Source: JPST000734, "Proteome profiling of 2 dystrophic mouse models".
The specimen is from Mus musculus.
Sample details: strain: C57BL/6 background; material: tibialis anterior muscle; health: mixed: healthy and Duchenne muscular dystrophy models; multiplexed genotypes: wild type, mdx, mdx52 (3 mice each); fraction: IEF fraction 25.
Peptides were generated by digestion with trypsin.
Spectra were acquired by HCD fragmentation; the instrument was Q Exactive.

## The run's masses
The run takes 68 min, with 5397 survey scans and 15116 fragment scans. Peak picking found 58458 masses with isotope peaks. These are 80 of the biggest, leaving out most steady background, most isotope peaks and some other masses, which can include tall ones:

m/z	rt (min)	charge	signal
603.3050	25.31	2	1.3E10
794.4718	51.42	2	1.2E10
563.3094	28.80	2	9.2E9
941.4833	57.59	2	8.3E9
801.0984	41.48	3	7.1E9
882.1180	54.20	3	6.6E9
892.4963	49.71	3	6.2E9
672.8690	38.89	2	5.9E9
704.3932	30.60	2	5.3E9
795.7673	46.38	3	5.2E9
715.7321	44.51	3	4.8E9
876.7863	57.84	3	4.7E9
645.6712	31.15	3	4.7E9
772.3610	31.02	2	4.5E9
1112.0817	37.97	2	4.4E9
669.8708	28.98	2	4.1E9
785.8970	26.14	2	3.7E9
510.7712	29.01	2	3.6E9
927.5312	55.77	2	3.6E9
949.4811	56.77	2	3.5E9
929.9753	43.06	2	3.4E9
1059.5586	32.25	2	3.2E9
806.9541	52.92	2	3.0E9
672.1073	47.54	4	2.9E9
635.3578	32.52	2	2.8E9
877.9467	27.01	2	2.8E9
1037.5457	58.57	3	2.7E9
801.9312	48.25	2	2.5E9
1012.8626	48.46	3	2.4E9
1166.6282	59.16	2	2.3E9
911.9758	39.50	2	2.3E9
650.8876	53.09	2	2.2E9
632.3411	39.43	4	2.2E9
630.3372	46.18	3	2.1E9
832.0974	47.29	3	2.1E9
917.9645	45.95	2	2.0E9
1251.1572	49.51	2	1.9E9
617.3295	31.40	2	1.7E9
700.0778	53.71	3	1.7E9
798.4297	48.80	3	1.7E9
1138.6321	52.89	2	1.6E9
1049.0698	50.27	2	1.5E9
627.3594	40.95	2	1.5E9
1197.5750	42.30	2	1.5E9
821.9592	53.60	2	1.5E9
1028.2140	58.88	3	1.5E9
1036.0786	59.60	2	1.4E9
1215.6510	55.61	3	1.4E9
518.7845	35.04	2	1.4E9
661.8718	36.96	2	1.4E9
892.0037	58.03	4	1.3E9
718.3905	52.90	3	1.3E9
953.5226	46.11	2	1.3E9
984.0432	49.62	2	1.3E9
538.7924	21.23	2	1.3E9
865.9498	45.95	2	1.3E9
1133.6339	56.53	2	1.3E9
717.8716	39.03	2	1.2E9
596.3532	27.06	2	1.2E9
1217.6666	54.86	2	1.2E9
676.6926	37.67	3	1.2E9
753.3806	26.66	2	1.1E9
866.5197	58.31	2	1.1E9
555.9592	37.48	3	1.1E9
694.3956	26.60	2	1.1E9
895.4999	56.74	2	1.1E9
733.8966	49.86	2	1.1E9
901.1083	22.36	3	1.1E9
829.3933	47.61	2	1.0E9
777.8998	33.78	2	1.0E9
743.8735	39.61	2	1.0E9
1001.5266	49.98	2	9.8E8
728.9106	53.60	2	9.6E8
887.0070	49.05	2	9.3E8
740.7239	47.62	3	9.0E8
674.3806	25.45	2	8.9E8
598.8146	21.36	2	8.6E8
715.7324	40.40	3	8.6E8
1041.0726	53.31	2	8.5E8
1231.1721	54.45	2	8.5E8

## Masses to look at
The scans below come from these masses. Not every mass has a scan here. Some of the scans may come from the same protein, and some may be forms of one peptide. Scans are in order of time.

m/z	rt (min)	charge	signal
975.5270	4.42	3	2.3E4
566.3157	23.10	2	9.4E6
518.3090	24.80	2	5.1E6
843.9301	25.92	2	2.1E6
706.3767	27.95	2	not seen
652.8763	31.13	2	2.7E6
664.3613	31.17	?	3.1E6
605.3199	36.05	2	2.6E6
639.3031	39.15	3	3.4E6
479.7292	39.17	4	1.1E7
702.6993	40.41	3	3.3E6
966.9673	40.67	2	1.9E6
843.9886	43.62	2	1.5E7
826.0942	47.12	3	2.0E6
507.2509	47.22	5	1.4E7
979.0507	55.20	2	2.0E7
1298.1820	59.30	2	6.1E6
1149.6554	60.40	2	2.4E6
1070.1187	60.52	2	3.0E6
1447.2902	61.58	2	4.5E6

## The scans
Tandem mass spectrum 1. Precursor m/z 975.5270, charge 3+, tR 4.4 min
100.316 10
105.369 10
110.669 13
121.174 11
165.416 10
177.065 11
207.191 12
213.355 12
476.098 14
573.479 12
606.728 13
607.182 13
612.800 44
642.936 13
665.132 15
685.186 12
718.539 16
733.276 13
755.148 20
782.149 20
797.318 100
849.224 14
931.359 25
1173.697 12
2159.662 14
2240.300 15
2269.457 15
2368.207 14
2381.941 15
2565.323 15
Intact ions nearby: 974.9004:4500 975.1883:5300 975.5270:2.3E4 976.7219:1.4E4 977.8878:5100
Annotation: none
Candidates: not identified

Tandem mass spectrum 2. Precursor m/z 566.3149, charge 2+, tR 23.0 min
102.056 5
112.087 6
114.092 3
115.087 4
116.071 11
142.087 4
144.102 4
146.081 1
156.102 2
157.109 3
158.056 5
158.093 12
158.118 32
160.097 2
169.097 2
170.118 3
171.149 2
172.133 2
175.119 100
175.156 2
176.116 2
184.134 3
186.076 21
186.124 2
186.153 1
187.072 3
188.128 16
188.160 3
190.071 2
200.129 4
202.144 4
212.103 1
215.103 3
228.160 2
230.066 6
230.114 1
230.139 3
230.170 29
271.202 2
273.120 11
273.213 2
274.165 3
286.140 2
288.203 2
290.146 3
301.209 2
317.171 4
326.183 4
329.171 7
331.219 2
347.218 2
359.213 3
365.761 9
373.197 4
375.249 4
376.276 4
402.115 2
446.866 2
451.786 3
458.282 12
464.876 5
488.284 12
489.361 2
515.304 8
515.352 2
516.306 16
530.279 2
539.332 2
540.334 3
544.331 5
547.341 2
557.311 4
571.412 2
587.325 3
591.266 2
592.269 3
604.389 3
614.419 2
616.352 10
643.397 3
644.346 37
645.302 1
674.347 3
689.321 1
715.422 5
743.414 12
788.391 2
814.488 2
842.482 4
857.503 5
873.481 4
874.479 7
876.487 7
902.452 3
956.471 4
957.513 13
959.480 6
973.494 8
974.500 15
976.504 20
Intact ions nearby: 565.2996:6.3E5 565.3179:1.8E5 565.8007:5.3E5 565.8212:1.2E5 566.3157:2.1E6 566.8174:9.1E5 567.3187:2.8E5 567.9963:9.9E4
Annotation: 175.119 = y1 +R, 290.146 = y2 +D, 488.284 = y4 +VV, 674.347 = y6 +GE, 458.282 = b1 +[TMT6plex]-K[Succinyl], 515.304 = b2 +G, 644.346 = b3 +E, 743.414 = b4 +V, 842.482 = b5 +V, 957.513 = b6 +D, 157.109 = y1-H2O, 158.093 = y1-NH3, 273.120 = y2-NH3, 616.352 = a3, 715.422 = a4, 814.488 = a5, 557.311 = parent-H2O++, 286.140 = GEV internal, 102.056 = Imm-E, 112.087 = Imm-R-NH3, 230.170 = tag ion
Candidates:
#1 [TMT6plex]-K[Succinyl]GEVVDR, 90%
Protein: Cullin-3 (Cul3, Q9JLV5)

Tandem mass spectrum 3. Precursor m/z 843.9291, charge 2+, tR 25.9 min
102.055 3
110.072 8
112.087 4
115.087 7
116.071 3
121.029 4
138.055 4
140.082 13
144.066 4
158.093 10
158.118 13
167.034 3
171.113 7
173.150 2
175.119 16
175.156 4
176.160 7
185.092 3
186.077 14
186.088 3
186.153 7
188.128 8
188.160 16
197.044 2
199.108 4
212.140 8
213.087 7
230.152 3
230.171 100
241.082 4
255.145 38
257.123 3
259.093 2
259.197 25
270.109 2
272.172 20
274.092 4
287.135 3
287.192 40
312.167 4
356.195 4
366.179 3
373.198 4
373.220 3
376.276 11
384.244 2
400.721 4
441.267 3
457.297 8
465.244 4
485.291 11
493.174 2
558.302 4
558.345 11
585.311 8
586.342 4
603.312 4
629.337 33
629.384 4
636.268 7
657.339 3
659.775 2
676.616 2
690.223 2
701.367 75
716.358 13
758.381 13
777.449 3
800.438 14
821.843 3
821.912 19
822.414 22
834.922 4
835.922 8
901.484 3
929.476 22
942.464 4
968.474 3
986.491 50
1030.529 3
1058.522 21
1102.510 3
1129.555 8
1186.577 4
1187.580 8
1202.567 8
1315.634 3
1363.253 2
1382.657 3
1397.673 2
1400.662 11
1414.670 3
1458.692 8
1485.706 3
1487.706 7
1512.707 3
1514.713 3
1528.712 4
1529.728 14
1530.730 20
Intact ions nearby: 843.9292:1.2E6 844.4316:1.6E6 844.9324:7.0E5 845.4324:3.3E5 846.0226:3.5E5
Annotation: 175.119 = y1 +R, 272.172 = y2 +P, 373.220 = y3 +T, 558.302 = y5 +GQ, 629.337 = y6 +A, 758.381 = y7 +E, 986.491 = y9 +VE, 1202.567 = y11 +TD, 1400.662 = y13 +PT, 287.192 = b1 +[TMT6plex]-G, 384.244 = b2 +P, 485.291 = b3 +T, 586.342 = b4 +T, 701.367 = b5 +D, 800.438 = b6 +V, 929.476 = b7 +E, 1058.522 = b8 +E, 1129.555 = b9 +A, 1186.577 = b10 +G, 158.093 = y1-NH3, 255.145 = y2-NH3, 356.195 = y3-NH3, 968.474 = y9-H2O, 1382.657 = y13-H2O, 1397.673 = b12-H2O, 259.197 = a1, 457.297 = a3, 558.345 = a4, 901.484 = a7, 1030.529 = a8, 834.922 = parent-H2O++, 171.113 = PT-CO internal, 186.088 = GQ internal, 199.108 = PT internal, 241.082 = EE-H2O internal, 257.123 = AGQ internal, 259.093 = EE internal, 287.135 = GQT internal, 102.055 = Imm-E, 112.087 = Imm-R-NH3, 230.171 = tag ion
Candidates:
#1 [TMT6plex]-GPTTDVEEAGQTPR, 99%
Protein: Unconventional myosin-XVIIIa (Myo18a, A0A4Y5WWJ7)

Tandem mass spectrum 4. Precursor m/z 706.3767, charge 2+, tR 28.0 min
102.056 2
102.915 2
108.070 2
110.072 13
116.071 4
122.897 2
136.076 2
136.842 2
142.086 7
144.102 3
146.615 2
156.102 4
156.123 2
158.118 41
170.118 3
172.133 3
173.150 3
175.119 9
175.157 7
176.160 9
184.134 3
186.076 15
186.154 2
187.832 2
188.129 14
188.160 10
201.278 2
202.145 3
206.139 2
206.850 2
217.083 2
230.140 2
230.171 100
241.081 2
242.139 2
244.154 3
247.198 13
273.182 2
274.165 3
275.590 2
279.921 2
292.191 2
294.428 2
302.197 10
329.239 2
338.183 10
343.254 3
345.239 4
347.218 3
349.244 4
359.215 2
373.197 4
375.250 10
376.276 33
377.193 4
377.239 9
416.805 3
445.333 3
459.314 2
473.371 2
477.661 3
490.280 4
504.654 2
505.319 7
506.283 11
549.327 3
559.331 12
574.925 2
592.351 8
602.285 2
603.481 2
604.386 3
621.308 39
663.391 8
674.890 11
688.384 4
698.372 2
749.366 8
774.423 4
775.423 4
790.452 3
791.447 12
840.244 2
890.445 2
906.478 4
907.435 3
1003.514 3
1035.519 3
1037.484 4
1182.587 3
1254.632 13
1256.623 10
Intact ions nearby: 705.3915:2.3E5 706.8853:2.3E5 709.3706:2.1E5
Annotation: 376.276 = y1 +K[TMT6plex], 505.319 = y2 +E, 592.351 = y3 +S, 663.391 = y4 +A, 791.447 = y5 +Q, 906.478 = y6 +D, 1035.519 = y7 +E, 377.239 = b1 +[TMT6plex]-F, 506.283 = b2 +E, 621.308 = b3 +D, 749.366 = b4 +Q, 907.435 = b6 +AS, 774.423 = y5-NH3, 349.244 = a1, 102.056 = Imm-E, 230.171 = tag ion
Candidates:
#1 [TMT6plex]-FEDQASEK[TMT6plex], 99%
Protein: Armadillo repeat containing, X-linked 4 (Armcx4, E9PWM3)

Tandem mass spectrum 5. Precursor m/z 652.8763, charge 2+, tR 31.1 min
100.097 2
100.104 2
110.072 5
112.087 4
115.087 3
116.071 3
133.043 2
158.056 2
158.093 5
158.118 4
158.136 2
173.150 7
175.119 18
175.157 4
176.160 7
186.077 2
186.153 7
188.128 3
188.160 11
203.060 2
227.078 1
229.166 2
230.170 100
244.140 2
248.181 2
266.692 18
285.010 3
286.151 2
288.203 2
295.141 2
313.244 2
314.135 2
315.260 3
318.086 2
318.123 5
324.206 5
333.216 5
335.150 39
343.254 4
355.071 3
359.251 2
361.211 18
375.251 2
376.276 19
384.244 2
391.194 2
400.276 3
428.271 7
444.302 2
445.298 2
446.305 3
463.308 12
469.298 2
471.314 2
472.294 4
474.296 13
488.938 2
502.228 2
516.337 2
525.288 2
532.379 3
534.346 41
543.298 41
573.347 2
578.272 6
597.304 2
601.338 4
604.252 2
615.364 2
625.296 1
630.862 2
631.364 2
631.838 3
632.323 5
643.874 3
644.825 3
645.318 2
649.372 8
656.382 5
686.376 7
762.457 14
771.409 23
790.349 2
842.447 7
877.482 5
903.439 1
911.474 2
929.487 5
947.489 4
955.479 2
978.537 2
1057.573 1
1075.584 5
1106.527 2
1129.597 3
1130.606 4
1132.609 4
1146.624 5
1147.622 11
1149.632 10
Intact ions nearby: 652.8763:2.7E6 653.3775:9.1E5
Annotation: 376.276 = y1 +K[TMT6plex], 463.308 = y2 +S, 534.346 = y3 +A, 649.372 = y4 +D, 762.457 = y5 +L, 877.482 = y6 +D, 978.537 = y7 +T, 428.271 = b2 +[TMT6plex]-PT, 543.298 = b3 +D, 656.382 = b4 +L, 771.409 = b5 +D, 842.447 = b6 +A, 929.487 = b7 +S, 359.251 = y1-NH3, 445.298 = y2-H2O, 516.337 = y3-H2O, 631.364 = y4-H2O, 525.288 = b3-H2O, 911.474 = b7-H2O, 400.276 = a2, 643.874 = parent-H2O++, 230.170 = tag ion
Candidates:
#1 [TMT6plex]-PTDLDASK[TMT6plex], 99%
Protein: Creatine kinase S-type, mitochondrial (Ckmt2, Q6P8J7)

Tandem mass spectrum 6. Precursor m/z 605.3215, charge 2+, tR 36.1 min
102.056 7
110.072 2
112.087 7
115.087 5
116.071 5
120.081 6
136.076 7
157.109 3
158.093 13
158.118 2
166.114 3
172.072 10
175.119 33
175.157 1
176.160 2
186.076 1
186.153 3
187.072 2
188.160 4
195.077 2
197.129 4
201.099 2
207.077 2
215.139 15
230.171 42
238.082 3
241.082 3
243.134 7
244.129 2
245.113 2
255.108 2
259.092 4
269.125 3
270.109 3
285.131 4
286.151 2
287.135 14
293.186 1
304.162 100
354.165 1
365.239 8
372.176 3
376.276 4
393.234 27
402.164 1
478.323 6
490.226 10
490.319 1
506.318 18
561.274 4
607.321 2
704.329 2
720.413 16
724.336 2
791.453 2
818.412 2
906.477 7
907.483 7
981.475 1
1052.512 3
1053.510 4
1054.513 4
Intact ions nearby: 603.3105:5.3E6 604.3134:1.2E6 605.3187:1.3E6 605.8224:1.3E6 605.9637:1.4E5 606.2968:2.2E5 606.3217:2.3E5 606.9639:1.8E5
Annotation: none
Candidates: not identified

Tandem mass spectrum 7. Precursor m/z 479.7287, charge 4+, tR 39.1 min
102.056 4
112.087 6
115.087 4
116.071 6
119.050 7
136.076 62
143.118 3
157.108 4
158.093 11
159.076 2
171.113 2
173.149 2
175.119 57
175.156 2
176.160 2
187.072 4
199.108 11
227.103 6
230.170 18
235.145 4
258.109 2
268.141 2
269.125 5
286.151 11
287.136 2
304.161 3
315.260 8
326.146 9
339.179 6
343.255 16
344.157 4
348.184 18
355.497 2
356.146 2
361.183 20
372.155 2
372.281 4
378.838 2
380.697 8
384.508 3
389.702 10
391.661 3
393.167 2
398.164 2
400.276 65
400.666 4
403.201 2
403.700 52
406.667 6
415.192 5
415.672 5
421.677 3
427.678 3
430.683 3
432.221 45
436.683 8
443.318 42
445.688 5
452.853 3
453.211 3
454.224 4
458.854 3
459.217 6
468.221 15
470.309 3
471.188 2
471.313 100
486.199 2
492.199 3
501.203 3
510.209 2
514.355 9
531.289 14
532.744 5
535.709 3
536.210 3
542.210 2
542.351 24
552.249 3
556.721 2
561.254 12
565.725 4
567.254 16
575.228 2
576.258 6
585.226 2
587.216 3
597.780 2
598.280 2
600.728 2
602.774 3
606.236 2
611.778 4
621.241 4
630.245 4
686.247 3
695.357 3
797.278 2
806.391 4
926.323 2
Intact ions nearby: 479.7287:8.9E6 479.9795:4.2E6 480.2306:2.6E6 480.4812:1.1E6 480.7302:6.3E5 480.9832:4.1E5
Annotation: 175.119 = y1 +R, 304.161 = y2 +E, 361.183 = y3 +G, 432.221 = y4 +A, 531.289 = y5 +V, 343.255 = b1 +[TMT6plex]-L, 400.276 = b2 +G, 471.313 = b3 +A, 542.351 = b4 +A, 806.391 = b6 +PE[Cation:Ca], 157.108 = y1-H2O, 158.093 = y1-NH3, 286.151 = y2-H2O, 287.136 = y2-NH3, 344.157 = y3-NH3, 415.192 = y4-NH3, 630.245 = y11-H2O++, 315.260 = a1, 372.281 = a2, 443.318 = a3, 514.355 = a4, 143.118 = VA-CO internal, 159.076 = SA internal, 171.113 = VA internal, 187.072 = GE internal, 258.109 = AGE internal, 102.056 = Imm-E, 112.087 = Imm-R-NH3, 136.076 = Imm-Y, 230.170 = tag ion
Candidates:
#1 [TMT6plex]-LGAAPEEESAYVAGER plus a calcium ion in place of two protons (+37.947 Da), site not determined, 90%
Protein: NSFL1 cofactor p47 (Nsfl1c, Q9CZ44)

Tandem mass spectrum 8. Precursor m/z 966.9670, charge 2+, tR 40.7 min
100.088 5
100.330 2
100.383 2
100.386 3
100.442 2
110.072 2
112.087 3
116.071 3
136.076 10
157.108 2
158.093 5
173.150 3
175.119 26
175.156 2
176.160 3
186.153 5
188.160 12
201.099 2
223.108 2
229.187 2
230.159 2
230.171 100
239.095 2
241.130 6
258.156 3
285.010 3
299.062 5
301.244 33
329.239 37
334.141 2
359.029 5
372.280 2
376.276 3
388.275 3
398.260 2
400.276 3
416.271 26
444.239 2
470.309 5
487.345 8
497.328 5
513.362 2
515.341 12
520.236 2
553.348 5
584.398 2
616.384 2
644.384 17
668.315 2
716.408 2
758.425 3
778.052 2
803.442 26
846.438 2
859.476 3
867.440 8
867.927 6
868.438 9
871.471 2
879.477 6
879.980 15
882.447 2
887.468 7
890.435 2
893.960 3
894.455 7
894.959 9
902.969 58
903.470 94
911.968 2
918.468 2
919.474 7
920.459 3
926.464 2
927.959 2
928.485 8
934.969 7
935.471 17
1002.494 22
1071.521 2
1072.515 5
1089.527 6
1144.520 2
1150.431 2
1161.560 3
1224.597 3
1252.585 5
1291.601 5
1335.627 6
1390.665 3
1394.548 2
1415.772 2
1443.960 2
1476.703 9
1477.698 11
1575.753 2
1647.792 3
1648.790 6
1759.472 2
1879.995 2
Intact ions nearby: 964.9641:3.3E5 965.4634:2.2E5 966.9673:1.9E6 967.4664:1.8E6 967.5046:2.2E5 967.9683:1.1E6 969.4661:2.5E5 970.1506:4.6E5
Annotation: 175.119 = y1 +R, 329.239 = b1 +[TMT6plex]-V, 416.271 = b2 +S, 515.341 = b3 +V, 644.384 = b4 +E, 758.425 = b5 +N, 887.468 = b6 +E, 1002.494 = b7 +D, 1089.527 = b8 +S, 1252.585 = b9 +Y, 157.108 = y1-H2O, 158.093 = y1-NH3, 258.156 = y2-CH4SO, 470.309 = y4-CH4SO, 867.440 = y7-CH4SO, 398.260 = b2-H2O, 497.328 = b3-H2O, 1071.521 = b8-H2O, 1335.627 = b10-CH4SO, 301.244 = a1, 388.275 = a2, 487.345 = a3, 616.384 = a4, 859.476 = a6, 1224.597 = a9, 934.969 = parent-CH4SO++, 112.087 = Imm-R-NH3, 136.076 = Imm-Y, 230.171 = tag ion, 868.438 = y7-CH4SO iso1
Candidates:
#1 [TMT6plex]-VSVENEDSYM[Oxidation]LVM[Oxidation]R, 99%
Protein: Phosphatidylinositol 5-phosphate 4-kinase type-2 gamma (Pip4k2c, Q91XU3)

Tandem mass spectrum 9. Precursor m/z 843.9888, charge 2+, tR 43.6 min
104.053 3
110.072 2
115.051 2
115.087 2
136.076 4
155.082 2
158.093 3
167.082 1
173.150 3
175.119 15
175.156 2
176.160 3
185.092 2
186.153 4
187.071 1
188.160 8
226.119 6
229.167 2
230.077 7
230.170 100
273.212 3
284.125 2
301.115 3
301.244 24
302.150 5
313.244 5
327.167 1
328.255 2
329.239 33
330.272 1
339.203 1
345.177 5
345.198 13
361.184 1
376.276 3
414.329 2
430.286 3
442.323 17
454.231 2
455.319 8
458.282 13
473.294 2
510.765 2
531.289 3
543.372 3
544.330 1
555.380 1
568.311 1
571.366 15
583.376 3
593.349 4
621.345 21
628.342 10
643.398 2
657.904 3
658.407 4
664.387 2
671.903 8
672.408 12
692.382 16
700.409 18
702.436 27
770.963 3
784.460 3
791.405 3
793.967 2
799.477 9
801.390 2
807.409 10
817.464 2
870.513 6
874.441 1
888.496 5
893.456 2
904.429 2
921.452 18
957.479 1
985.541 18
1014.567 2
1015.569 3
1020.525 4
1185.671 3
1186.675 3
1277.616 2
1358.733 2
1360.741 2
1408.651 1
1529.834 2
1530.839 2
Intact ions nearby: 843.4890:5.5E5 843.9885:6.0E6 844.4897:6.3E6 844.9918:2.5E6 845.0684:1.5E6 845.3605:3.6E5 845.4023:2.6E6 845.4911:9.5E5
Annotation: 345.177 = y3 +PQT, 702.436 = y4 +K[TMT6plex], 817.464 = y5 +D, 888.496 = y6 +A, 1358.733 = y10, 329.239 = b1 +[TMT6plex]-V, 442.323 = b2 +L, 571.366 = b3 +E, 700.409 = b4 +E, 799.477 = b5 +V, 870.513 = b6 +A, 985.541 = b7 +D, 671.903 = b8++ +K[TMT6plex], 784.460 = b10++ +PQ, 327.167 = y3-H2O, 301.244 = a1, 414.329 = a2, 543.372 = a3, 544.330 = ADK[TMT6plex] internal, 583.376 = K[TMT6plex]PQ internal, 643.398 = VADK[TMT6plex] internal, 230.170 = tag ion, 672.408 = b8++ iso1
Candidates:
#1 [TMT6plex]-VLEEVADK[TMT6plex]PQT, 99%
Protein: Tripartite motif-containing protein 72 (Trim72, Q1XH17)

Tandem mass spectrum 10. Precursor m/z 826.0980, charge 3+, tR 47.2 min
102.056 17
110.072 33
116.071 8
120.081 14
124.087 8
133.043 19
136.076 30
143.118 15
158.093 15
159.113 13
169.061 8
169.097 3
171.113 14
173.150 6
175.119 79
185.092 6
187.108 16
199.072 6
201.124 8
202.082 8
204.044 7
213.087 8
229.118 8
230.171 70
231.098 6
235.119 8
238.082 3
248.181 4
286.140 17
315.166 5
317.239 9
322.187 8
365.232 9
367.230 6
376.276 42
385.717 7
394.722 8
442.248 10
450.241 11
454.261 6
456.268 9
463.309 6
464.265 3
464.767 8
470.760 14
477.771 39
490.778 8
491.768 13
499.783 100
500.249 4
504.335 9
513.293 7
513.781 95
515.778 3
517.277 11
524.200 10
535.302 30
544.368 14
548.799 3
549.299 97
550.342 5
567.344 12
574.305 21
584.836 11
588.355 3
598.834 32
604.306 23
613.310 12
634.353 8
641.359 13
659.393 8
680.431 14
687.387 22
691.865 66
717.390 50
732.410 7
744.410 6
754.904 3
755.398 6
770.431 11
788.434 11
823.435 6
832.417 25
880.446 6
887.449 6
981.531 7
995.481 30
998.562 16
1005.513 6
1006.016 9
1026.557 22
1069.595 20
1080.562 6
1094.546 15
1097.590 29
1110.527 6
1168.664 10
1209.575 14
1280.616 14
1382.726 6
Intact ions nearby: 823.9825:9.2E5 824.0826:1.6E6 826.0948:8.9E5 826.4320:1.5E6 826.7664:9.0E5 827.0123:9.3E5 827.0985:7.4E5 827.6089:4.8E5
Annotation: 175.119 = y1 +R, 517.277 = y4 +NID, 604.306 = y5 +S, 717.390 = y6 +I, 832.417 = y7 +D, 995.481 = y8 +Y, 1094.546 = y9 +V, 1209.575 = y10 +D, 1280.616 = y11 +A, 1026.557 = b9, 513.781 = b9++, 1097.590 = b10 +A, 549.299 = b10++, 598.834 = b11++ +V, 634.353 = b12++ +A, 1382.726 = b13 +D, 691.865 = b13++, 880.446 = b16++ +VYD, 158.093 = y1-NH3, 500.249 = y4-NH3, 641.359 = b5-NH3, 1080.562 = b10-NH3, 998.562 = a9, 1069.595 = a10, 143.118 = AV-CO internal, 171.113 = AV internal, 199.072 = D[Dehydrated]T internal, 201.124 = IS internal, 202.082 = SN internal, 229.118 = DI internal, 286.140 = VAD internal, 315.166 = ISN internal, 136.076 = Imm-Y, 230.171 = tag ion
Candidates:
#1 [TMT6plex]-RGTGGVD[Dehydrated]TAAVADVYDISNIDR, 75%
#2 [TMT6plex]-RGTGGVDT[Dehydrated]AAVADVYDISNIDR, 10%
#3 anything else, 15%
Too few site-determining ions to place the modification firmly.
Protein: Creatine kinase S-type, mitochondrial (Ckmt2, Q6P8J7)

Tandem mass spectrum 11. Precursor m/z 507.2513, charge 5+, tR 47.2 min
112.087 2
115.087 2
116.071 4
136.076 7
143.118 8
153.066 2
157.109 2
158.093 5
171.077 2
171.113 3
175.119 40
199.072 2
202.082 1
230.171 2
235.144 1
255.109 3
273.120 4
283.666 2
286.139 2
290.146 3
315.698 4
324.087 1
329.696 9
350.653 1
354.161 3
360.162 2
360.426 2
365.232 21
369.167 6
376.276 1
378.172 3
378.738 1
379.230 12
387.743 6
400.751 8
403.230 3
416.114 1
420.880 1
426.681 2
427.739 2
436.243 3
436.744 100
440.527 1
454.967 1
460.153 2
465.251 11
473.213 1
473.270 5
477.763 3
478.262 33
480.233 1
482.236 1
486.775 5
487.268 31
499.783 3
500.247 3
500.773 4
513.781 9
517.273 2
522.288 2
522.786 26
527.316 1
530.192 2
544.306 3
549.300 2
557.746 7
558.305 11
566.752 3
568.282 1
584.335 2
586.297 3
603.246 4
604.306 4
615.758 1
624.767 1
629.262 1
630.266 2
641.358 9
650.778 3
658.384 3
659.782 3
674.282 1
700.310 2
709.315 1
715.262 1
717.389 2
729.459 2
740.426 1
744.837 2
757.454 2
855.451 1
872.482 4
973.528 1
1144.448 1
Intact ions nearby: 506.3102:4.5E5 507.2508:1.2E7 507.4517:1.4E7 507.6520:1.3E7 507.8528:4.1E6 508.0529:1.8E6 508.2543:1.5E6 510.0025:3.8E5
Annotation: 175.119 = y1 +R, 290.146 = y2 +D, 403.230 = y3 +I, 517.273 = y4 +N, 604.306 = y5 +S, 717.389 = y6 +I, 566.752 = y9++ +VYD[Cation:Ca], 659.782 = y11++ +AD, 709.315 = y12++ +V, 744.837 = y13++ +A, 658.384 = b5, 329.696 = b5++, 757.454 = b6 +V, 379.230 = b6++, 872.482 = b7 +D, 436.744 = b7++, 973.528 = b8 +T, 487.268 = b8++, 522.786 = b9++ +A, 558.305 = b10++ +A, 157.109 = y1-H2O, 158.093 = y1-NH3, 273.120 = y2-NH3, 500.247 = y4-NH3, 586.297 = y5-H2O, 426.681 = y7-H2O++, 557.746 = y9-H2O++, 615.758 = y10-NH3++, 650.778 = y11-H2O++, 700.310 = y12-H2O++, 527.316 = b3-NH3, 584.335 = b4-NH3, 641.358 = b5-NH3, 740.426 = b6-NH3, 855.451 = b7-NH3, 427.739 = b7-H2O++, 478.262 = b8-H2O++, 513.781 = b9-H2O++, 549.300 = b10-H2O++, 729.459 = a6, 143.118 = AV-CO internal, 171.113 = AV internal, 202.082 = SN internal, 286.139 = VAD internal, 416.114 = VYD[Cation:Ca] internal, 112.087 = Imm-R-NH3, 136.076 = Imm-Y, 230.171 = tag ion
Candidates:
#1 [TMT6plex]-RGTGGVDTAAVADVYDISNIDR plus a calcium ion in place of two protons (+37.947 Da), site not determined, 90%
Protein: Creatine kinase S-type, mitochondrial (Ckmt2, Q6P8J7)

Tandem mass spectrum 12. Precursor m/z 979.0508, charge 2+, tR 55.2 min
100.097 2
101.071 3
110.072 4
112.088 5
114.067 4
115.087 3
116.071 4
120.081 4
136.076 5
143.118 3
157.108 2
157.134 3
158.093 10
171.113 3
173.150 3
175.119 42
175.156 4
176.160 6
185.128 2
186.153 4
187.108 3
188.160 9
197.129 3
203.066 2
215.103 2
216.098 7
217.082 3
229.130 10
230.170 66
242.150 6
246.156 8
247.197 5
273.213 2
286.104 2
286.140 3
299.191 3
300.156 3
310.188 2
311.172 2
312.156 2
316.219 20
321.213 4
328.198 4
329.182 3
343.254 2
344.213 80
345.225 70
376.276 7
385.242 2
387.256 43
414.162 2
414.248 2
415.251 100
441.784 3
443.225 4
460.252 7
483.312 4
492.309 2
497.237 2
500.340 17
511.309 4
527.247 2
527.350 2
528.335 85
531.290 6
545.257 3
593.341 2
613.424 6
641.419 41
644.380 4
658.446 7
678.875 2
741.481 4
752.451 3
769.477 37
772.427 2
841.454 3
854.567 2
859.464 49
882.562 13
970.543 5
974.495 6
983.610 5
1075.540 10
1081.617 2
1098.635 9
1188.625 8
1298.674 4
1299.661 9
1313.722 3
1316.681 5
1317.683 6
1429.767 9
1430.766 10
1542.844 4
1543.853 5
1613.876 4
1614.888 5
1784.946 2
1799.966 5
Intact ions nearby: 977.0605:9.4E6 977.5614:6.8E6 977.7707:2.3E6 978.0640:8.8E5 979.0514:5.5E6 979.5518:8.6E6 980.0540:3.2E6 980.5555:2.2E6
Annotation: 175.119 = y1 +R, 246.156 = y2 +A, 345.225 = y3 +V, 460.252 = y4 +D, 531.290 = y5 +A, 772.427 = y7 +QI, 859.464 = y8 +S, 974.495 = y9 +D, 1075.540 = y10 +T, 1188.625 = y11 +L, 1316.681 = y12 +Q, 1429.767 = y13 +L, 1542.844 = y14 +L, 1613.876 = y15 +A, 344.213 = b1 +[TMT6plex]-N, 415.251 = b2 +A, 528.335 = b3 +L, 641.419 = b4 +L, 769.477 = b5 +Q, 882.562 = b6 +L, 983.610 = b7 +T, 1098.635 = b8 +D, 1313.722 = b10 +SQ, 157.108 = y1-H2O, 158.093 = y1-NH3, 229.130 = y2-NH3, 328.198 = y3-NH3, 443.225 = y4-NH3, 841.454 = y8-H2O, 1298.674 = y12-H2O, 1299.661 = y12-NH3, 511.309 = b3-NH3, 752.451 = b5-NH3, 1081.617 = b8-NH3, 316.219 = a1, 387.256 = a2, 500.340 = a3, 613.424 = a4, 741.481 = a5, 854.567 = a6, 970.543 = parent-NH3++, 143.118 = VA-CO internal, 157.134 = AL-CO internal, 171.113 = VA internal, 185.128 = AL internal, 187.108 = DV-CO internal, 203.066 = DS internal, 215.103 = DV internal, 216.098 = SQ internal, 217.082 = TD internal, 242.150 = LQ internal, 286.140 = ADV internal, 300.156 = IAD internal, 311.172 = SQI-H2O internal, 329.182 = SQI internal, 101.071 = Imm-Q, 112.088 = Imm-R-NH3, 230.170 = tag ion, 1317.683 = y12 iso1, 1430.766 = y13 iso1, 1543.853 = y14 iso1, 1614.888 = y15 iso1
Candidates:
#1 [TMT6plex]-NALLQLTDSQIADVAR, 99%
Protein: U5 small nuclear ribonucleoprotein 200 kDa helicase (Snrnp200, Q6P4T2)

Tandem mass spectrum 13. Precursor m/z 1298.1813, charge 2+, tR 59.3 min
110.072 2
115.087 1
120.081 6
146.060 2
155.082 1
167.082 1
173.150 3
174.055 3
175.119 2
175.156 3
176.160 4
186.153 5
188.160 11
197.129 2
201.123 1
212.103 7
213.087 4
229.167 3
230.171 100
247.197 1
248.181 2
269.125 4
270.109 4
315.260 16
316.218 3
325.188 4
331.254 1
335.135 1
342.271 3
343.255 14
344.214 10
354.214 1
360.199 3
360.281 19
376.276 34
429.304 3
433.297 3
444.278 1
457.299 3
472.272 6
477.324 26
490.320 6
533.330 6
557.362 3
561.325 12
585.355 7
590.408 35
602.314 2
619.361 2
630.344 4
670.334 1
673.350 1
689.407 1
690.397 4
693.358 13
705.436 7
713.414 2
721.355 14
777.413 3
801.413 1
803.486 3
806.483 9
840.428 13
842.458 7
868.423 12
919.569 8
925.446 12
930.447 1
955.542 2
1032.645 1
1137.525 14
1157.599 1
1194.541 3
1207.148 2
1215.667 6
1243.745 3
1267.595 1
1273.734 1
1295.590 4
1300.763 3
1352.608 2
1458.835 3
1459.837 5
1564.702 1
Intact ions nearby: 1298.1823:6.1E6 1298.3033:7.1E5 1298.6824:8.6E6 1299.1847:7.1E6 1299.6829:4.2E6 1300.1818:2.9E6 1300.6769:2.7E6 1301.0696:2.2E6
Annotation: 376.276 = y1 +K[TMT6plex], 477.324 = y2 +T, 590.408 = y3 +I, 705.436 = y4 +D, 806.483 = y5 +T, 919.569 = y6 +L, 1032.645 = y7 +I, 1243.745 = y9 +PN, 1300.763 = y10 +G, 1458.835 = y12 +GT, 343.255 = b1 +[TMT6plex]-I, 561.325 = b2 +W[Dioxidation], 721.355 = b3 +C[Carbamidomethyl], 868.423 = b4 +F, 925.446 = b5 +G, 1137.525 = b7 +PD, 1194.541 = b8 +G, 1295.590 = b9 +T, 1352.608 = b10 +G, 315.260 = a1, 533.330 = a2, 693.358 = a3, 840.428 = a4, 1267.595 = a9, 155.082 = GP internal, 212.103 = PN internal, 213.087 = PD internal, 269.125 = GPN internal, 270.109 = GPD internal, 325.188 = PNI internal, 120.081 = Imm-F, 230.171 = tag ion, 1459.837 = y12 iso1
Candidates:
#1 [TMT6plex]-IW[Dioxidation]C[Carbamidomethyl]FGPDGTGPNILTDITK[TMT6plex], 90%
Protein: Elongation factor 2 (Eef2, P58252)

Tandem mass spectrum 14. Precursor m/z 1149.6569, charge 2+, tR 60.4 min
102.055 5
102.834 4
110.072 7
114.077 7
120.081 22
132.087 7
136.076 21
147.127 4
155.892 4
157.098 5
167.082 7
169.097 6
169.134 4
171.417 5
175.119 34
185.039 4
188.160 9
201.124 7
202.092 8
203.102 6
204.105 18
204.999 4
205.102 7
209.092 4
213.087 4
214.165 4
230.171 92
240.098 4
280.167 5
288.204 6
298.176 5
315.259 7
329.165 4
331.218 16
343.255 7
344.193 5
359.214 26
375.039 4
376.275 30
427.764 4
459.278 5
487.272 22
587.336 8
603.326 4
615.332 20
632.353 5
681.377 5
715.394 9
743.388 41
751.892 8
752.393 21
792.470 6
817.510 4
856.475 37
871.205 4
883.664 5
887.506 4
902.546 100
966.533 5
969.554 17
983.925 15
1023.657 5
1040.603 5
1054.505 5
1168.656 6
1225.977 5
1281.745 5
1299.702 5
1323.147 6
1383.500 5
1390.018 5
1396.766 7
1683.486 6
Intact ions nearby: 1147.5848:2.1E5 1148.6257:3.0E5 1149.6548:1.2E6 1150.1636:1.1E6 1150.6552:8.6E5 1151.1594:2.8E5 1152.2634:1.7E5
Annotation: 175.119 = y1 +R, 288.204 = y2 +L, 902.546 = y8, 359.214 = b1 +[TMT6plex]-E, 487.272 = b2 +Q, 615.332 = b3 +Q, 743.388 = b4 +Q, 856.475 = b5 +L, 969.554 = b6 +L, 1040.603 = b7 +A, 1168.656 = b8 +Q, 1281.745 = b9 +L, 1396.766 = b10 +D, 331.218 = a1, 459.278 = a2, 587.336 = a3, 715.394 = a4, 201.124 = SL internal, 213.087 = DP internal, 280.167 = PSL-H2O internal, 298.176 = PSL internal, 102.055 = Imm-E, 120.081 = Imm-F, 230.171 = tag ion
Candidates:
#1 [TMT6plex]-EQQQLLAQLDPSLVAFLR, 99%
Protein: RNA polymerase II-associated protein 1 (Rpap1, Q80TE0)

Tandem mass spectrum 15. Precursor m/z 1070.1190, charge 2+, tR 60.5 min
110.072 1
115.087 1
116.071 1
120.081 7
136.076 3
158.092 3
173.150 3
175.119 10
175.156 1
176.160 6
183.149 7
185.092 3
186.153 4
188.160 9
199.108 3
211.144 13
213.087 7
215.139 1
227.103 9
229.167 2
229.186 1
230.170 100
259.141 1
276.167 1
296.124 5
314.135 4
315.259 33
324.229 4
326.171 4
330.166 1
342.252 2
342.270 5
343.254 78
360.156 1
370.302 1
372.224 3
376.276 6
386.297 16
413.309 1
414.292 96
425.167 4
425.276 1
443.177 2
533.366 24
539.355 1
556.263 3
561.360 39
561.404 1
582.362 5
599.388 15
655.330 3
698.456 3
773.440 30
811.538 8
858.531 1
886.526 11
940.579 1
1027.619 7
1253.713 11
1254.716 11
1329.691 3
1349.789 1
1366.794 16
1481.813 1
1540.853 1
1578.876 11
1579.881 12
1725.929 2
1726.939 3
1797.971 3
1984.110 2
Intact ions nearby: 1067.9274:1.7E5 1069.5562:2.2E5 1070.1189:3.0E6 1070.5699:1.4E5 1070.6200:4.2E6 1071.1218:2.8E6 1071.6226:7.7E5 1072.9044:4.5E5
Annotation: 175.119 = y1 +R, 276.167 = y2 +T, 599.388 = y5 +PLI, 698.456 = y6 +V, 811.538 = y7 +L, 940.579 = y8 +E, 1027.619 = y9 +S, 1253.713 = y11 +PE, 1366.794 = y12 +L, 1481.813 = y13 +D, 1578.876 = y14 +P, 1725.929 = y15 +F, 343.254 = b1 +[TMT6plex]-L, 414.292 = b2 +A, 561.360 = b3 +F, 773.440 = b5 +PD, 886.526 = b6 +L, 1540.853 = b12, 158.092 = y1-NH3, 259.141 = y2-NH3, 372.224 = y3-NH3, 582.362 = y5-NH3, 315.259 = a1, 386.297 = a2, 533.366 = a3, 858.531 = a6, 183.149 = LP-CO internal, 185.092 = PD-CO internal, 199.108 = PE-CO internal, 211.144 = LP internal, 213.087 = PD internal, 215.139 = IT internal, 227.103 = PE internal, 296.124 = PES-H2O internal, 314.135 = PES internal, 324.229 = PLI internal, 326.171 = PDL internal, 330.166 = SEL internal, 360.156 = FPD internal, 425.276 = PLIT internal, 443.177 = PESE internal, 556.263 = PESEL internal, 655.330 = PESELV internal, 120.081 = Imm-F, 230.170 = tag ion, 1254.716 = y11 iso1, 1579.881 = y14 iso1, 1726.939 = y15 iso1
Candidates:
#1 [TMT6plex]-LAFPDLPESELVPLITR, 99%
Protein: Arf-GAP with dual PH domain-containing protein 2 (Adap2, Q8R2V5)

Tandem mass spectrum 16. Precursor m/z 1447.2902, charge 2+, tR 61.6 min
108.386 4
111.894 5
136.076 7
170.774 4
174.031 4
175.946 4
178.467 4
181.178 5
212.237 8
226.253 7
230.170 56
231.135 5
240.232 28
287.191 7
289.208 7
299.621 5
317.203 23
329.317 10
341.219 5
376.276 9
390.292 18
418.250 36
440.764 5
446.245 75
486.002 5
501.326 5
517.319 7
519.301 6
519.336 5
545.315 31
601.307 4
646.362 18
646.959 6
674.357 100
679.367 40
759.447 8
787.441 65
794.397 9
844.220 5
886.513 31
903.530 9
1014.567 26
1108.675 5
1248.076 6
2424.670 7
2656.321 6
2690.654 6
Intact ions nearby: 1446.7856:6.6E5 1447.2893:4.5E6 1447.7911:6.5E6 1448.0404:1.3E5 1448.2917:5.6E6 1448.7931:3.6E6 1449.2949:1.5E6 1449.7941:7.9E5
Annotation: 376.276 = y1 +K[TMT6plex], 519.336 = y2 +E[Methyl], 679.367 = y3 +C[Carbamidomethyl], 794.397 = y4 +D, 317.203 = b1 +[TMT6plex]-S, 446.245 = b2 +E, 545.315 = b3 +V, 674.357 = b4 +E, 787.441 = b5 +L, 886.513 = b6 +V, 1014.567 = b7 +Q, 501.326 = y2-H2O, 289.208 = a1, 418.250 = a2, 517.319 = a3, 646.362 = a4, 759.447 = a5, 341.219 = LVQ internal, 136.076 = Imm-Y, 230.170 = tag ion
Candidates:
#1 [TMT6plex]-SEVELVQIVIDGVNYLVDC[Carbamidomethyl]E[Methyl]K[TMT6plex], 90%
Protein: Creatine kinase S-type, mitochondrial (Ckmt2, Q6P8J7)

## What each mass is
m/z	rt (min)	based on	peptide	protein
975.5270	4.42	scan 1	unknown	-
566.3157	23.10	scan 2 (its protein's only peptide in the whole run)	[TMT6plex]-K[Succinyl]GEVVDR	Cul3 (rests on one peptide)
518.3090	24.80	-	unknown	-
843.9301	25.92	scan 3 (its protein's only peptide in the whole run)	[TMT6plex]-GPTTDVEEAGQTPR	Myo18a (rests on one peptide)
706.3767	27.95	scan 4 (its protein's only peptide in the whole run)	[TMT6plex]-FEDQASEK[TMT6plex]	Armcx4 (rests on one peptide)
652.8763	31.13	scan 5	[TMT6plex]-PTDLDASK[TMT6plex]	Ckmt2
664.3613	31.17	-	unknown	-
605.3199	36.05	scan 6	unknown	-
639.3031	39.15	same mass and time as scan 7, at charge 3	[TMT6plex]-LGAAPEEESAYVAGER + a calcium ion in place of two protons (+37.947 Da) (site open)	Nsfl1c
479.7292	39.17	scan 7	[TMT6plex]-LGAAPEEESAYVAGER + a calcium ion in place of two protons (+37.947 Da) (site open)	Nsfl1c
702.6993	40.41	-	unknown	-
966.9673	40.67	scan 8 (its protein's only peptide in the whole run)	[TMT6plex]-VSVENEDSYM[Oxidation]LVM[Oxidation]R	Pip4k2c (rests on one peptide)
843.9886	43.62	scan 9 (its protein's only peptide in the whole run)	[TMT6plex]-VLEEVADK[TMT6plex]PQT	Trim72 (rests on one peptide)
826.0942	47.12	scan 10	[TMT6plex]-RGTGGVD[Dehydrated]TAAVADVYDISNIDR (site uncertain)	Ckmt2
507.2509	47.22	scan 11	[TMT6plex]-RGTGGVDTAAVADVYDISNIDR, carrying a calcium ion in place of two protons (+37.947 Da) at an undetermined site	Ckmt2
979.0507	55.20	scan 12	[TMT6plex]-NALLQLTDSQIADVAR	Snrnp200
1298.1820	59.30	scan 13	[TMT6plex]-IW[Dioxidation]C[Carbamidomethyl]FGPDGTGPNILTDITK[TMT6plex]	Eef2
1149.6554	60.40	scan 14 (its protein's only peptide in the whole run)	[TMT6plex]-EQQQLLAQLDPSLVAFLR	Rpap1 (rests on one peptide)
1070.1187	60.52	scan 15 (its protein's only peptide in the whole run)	[TMT6plex]-LAFPDLPESELVPLITR	Adap2 (rests on one peptide)
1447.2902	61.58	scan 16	[TMT6plex]-SEVELVQIVIDGVNYLVDC[Carbamidomethyl]E[Methyl]K[TMT6plex]	Ckmt2

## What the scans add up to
- Scans 5, 10, 11 and 16: 3 peptides of Creatine kinase S-type, mitochondrial (Ckmt2, Q6P8J7). These scans cover residues 142-149, 354-375 and 379-399 of its 419 residues.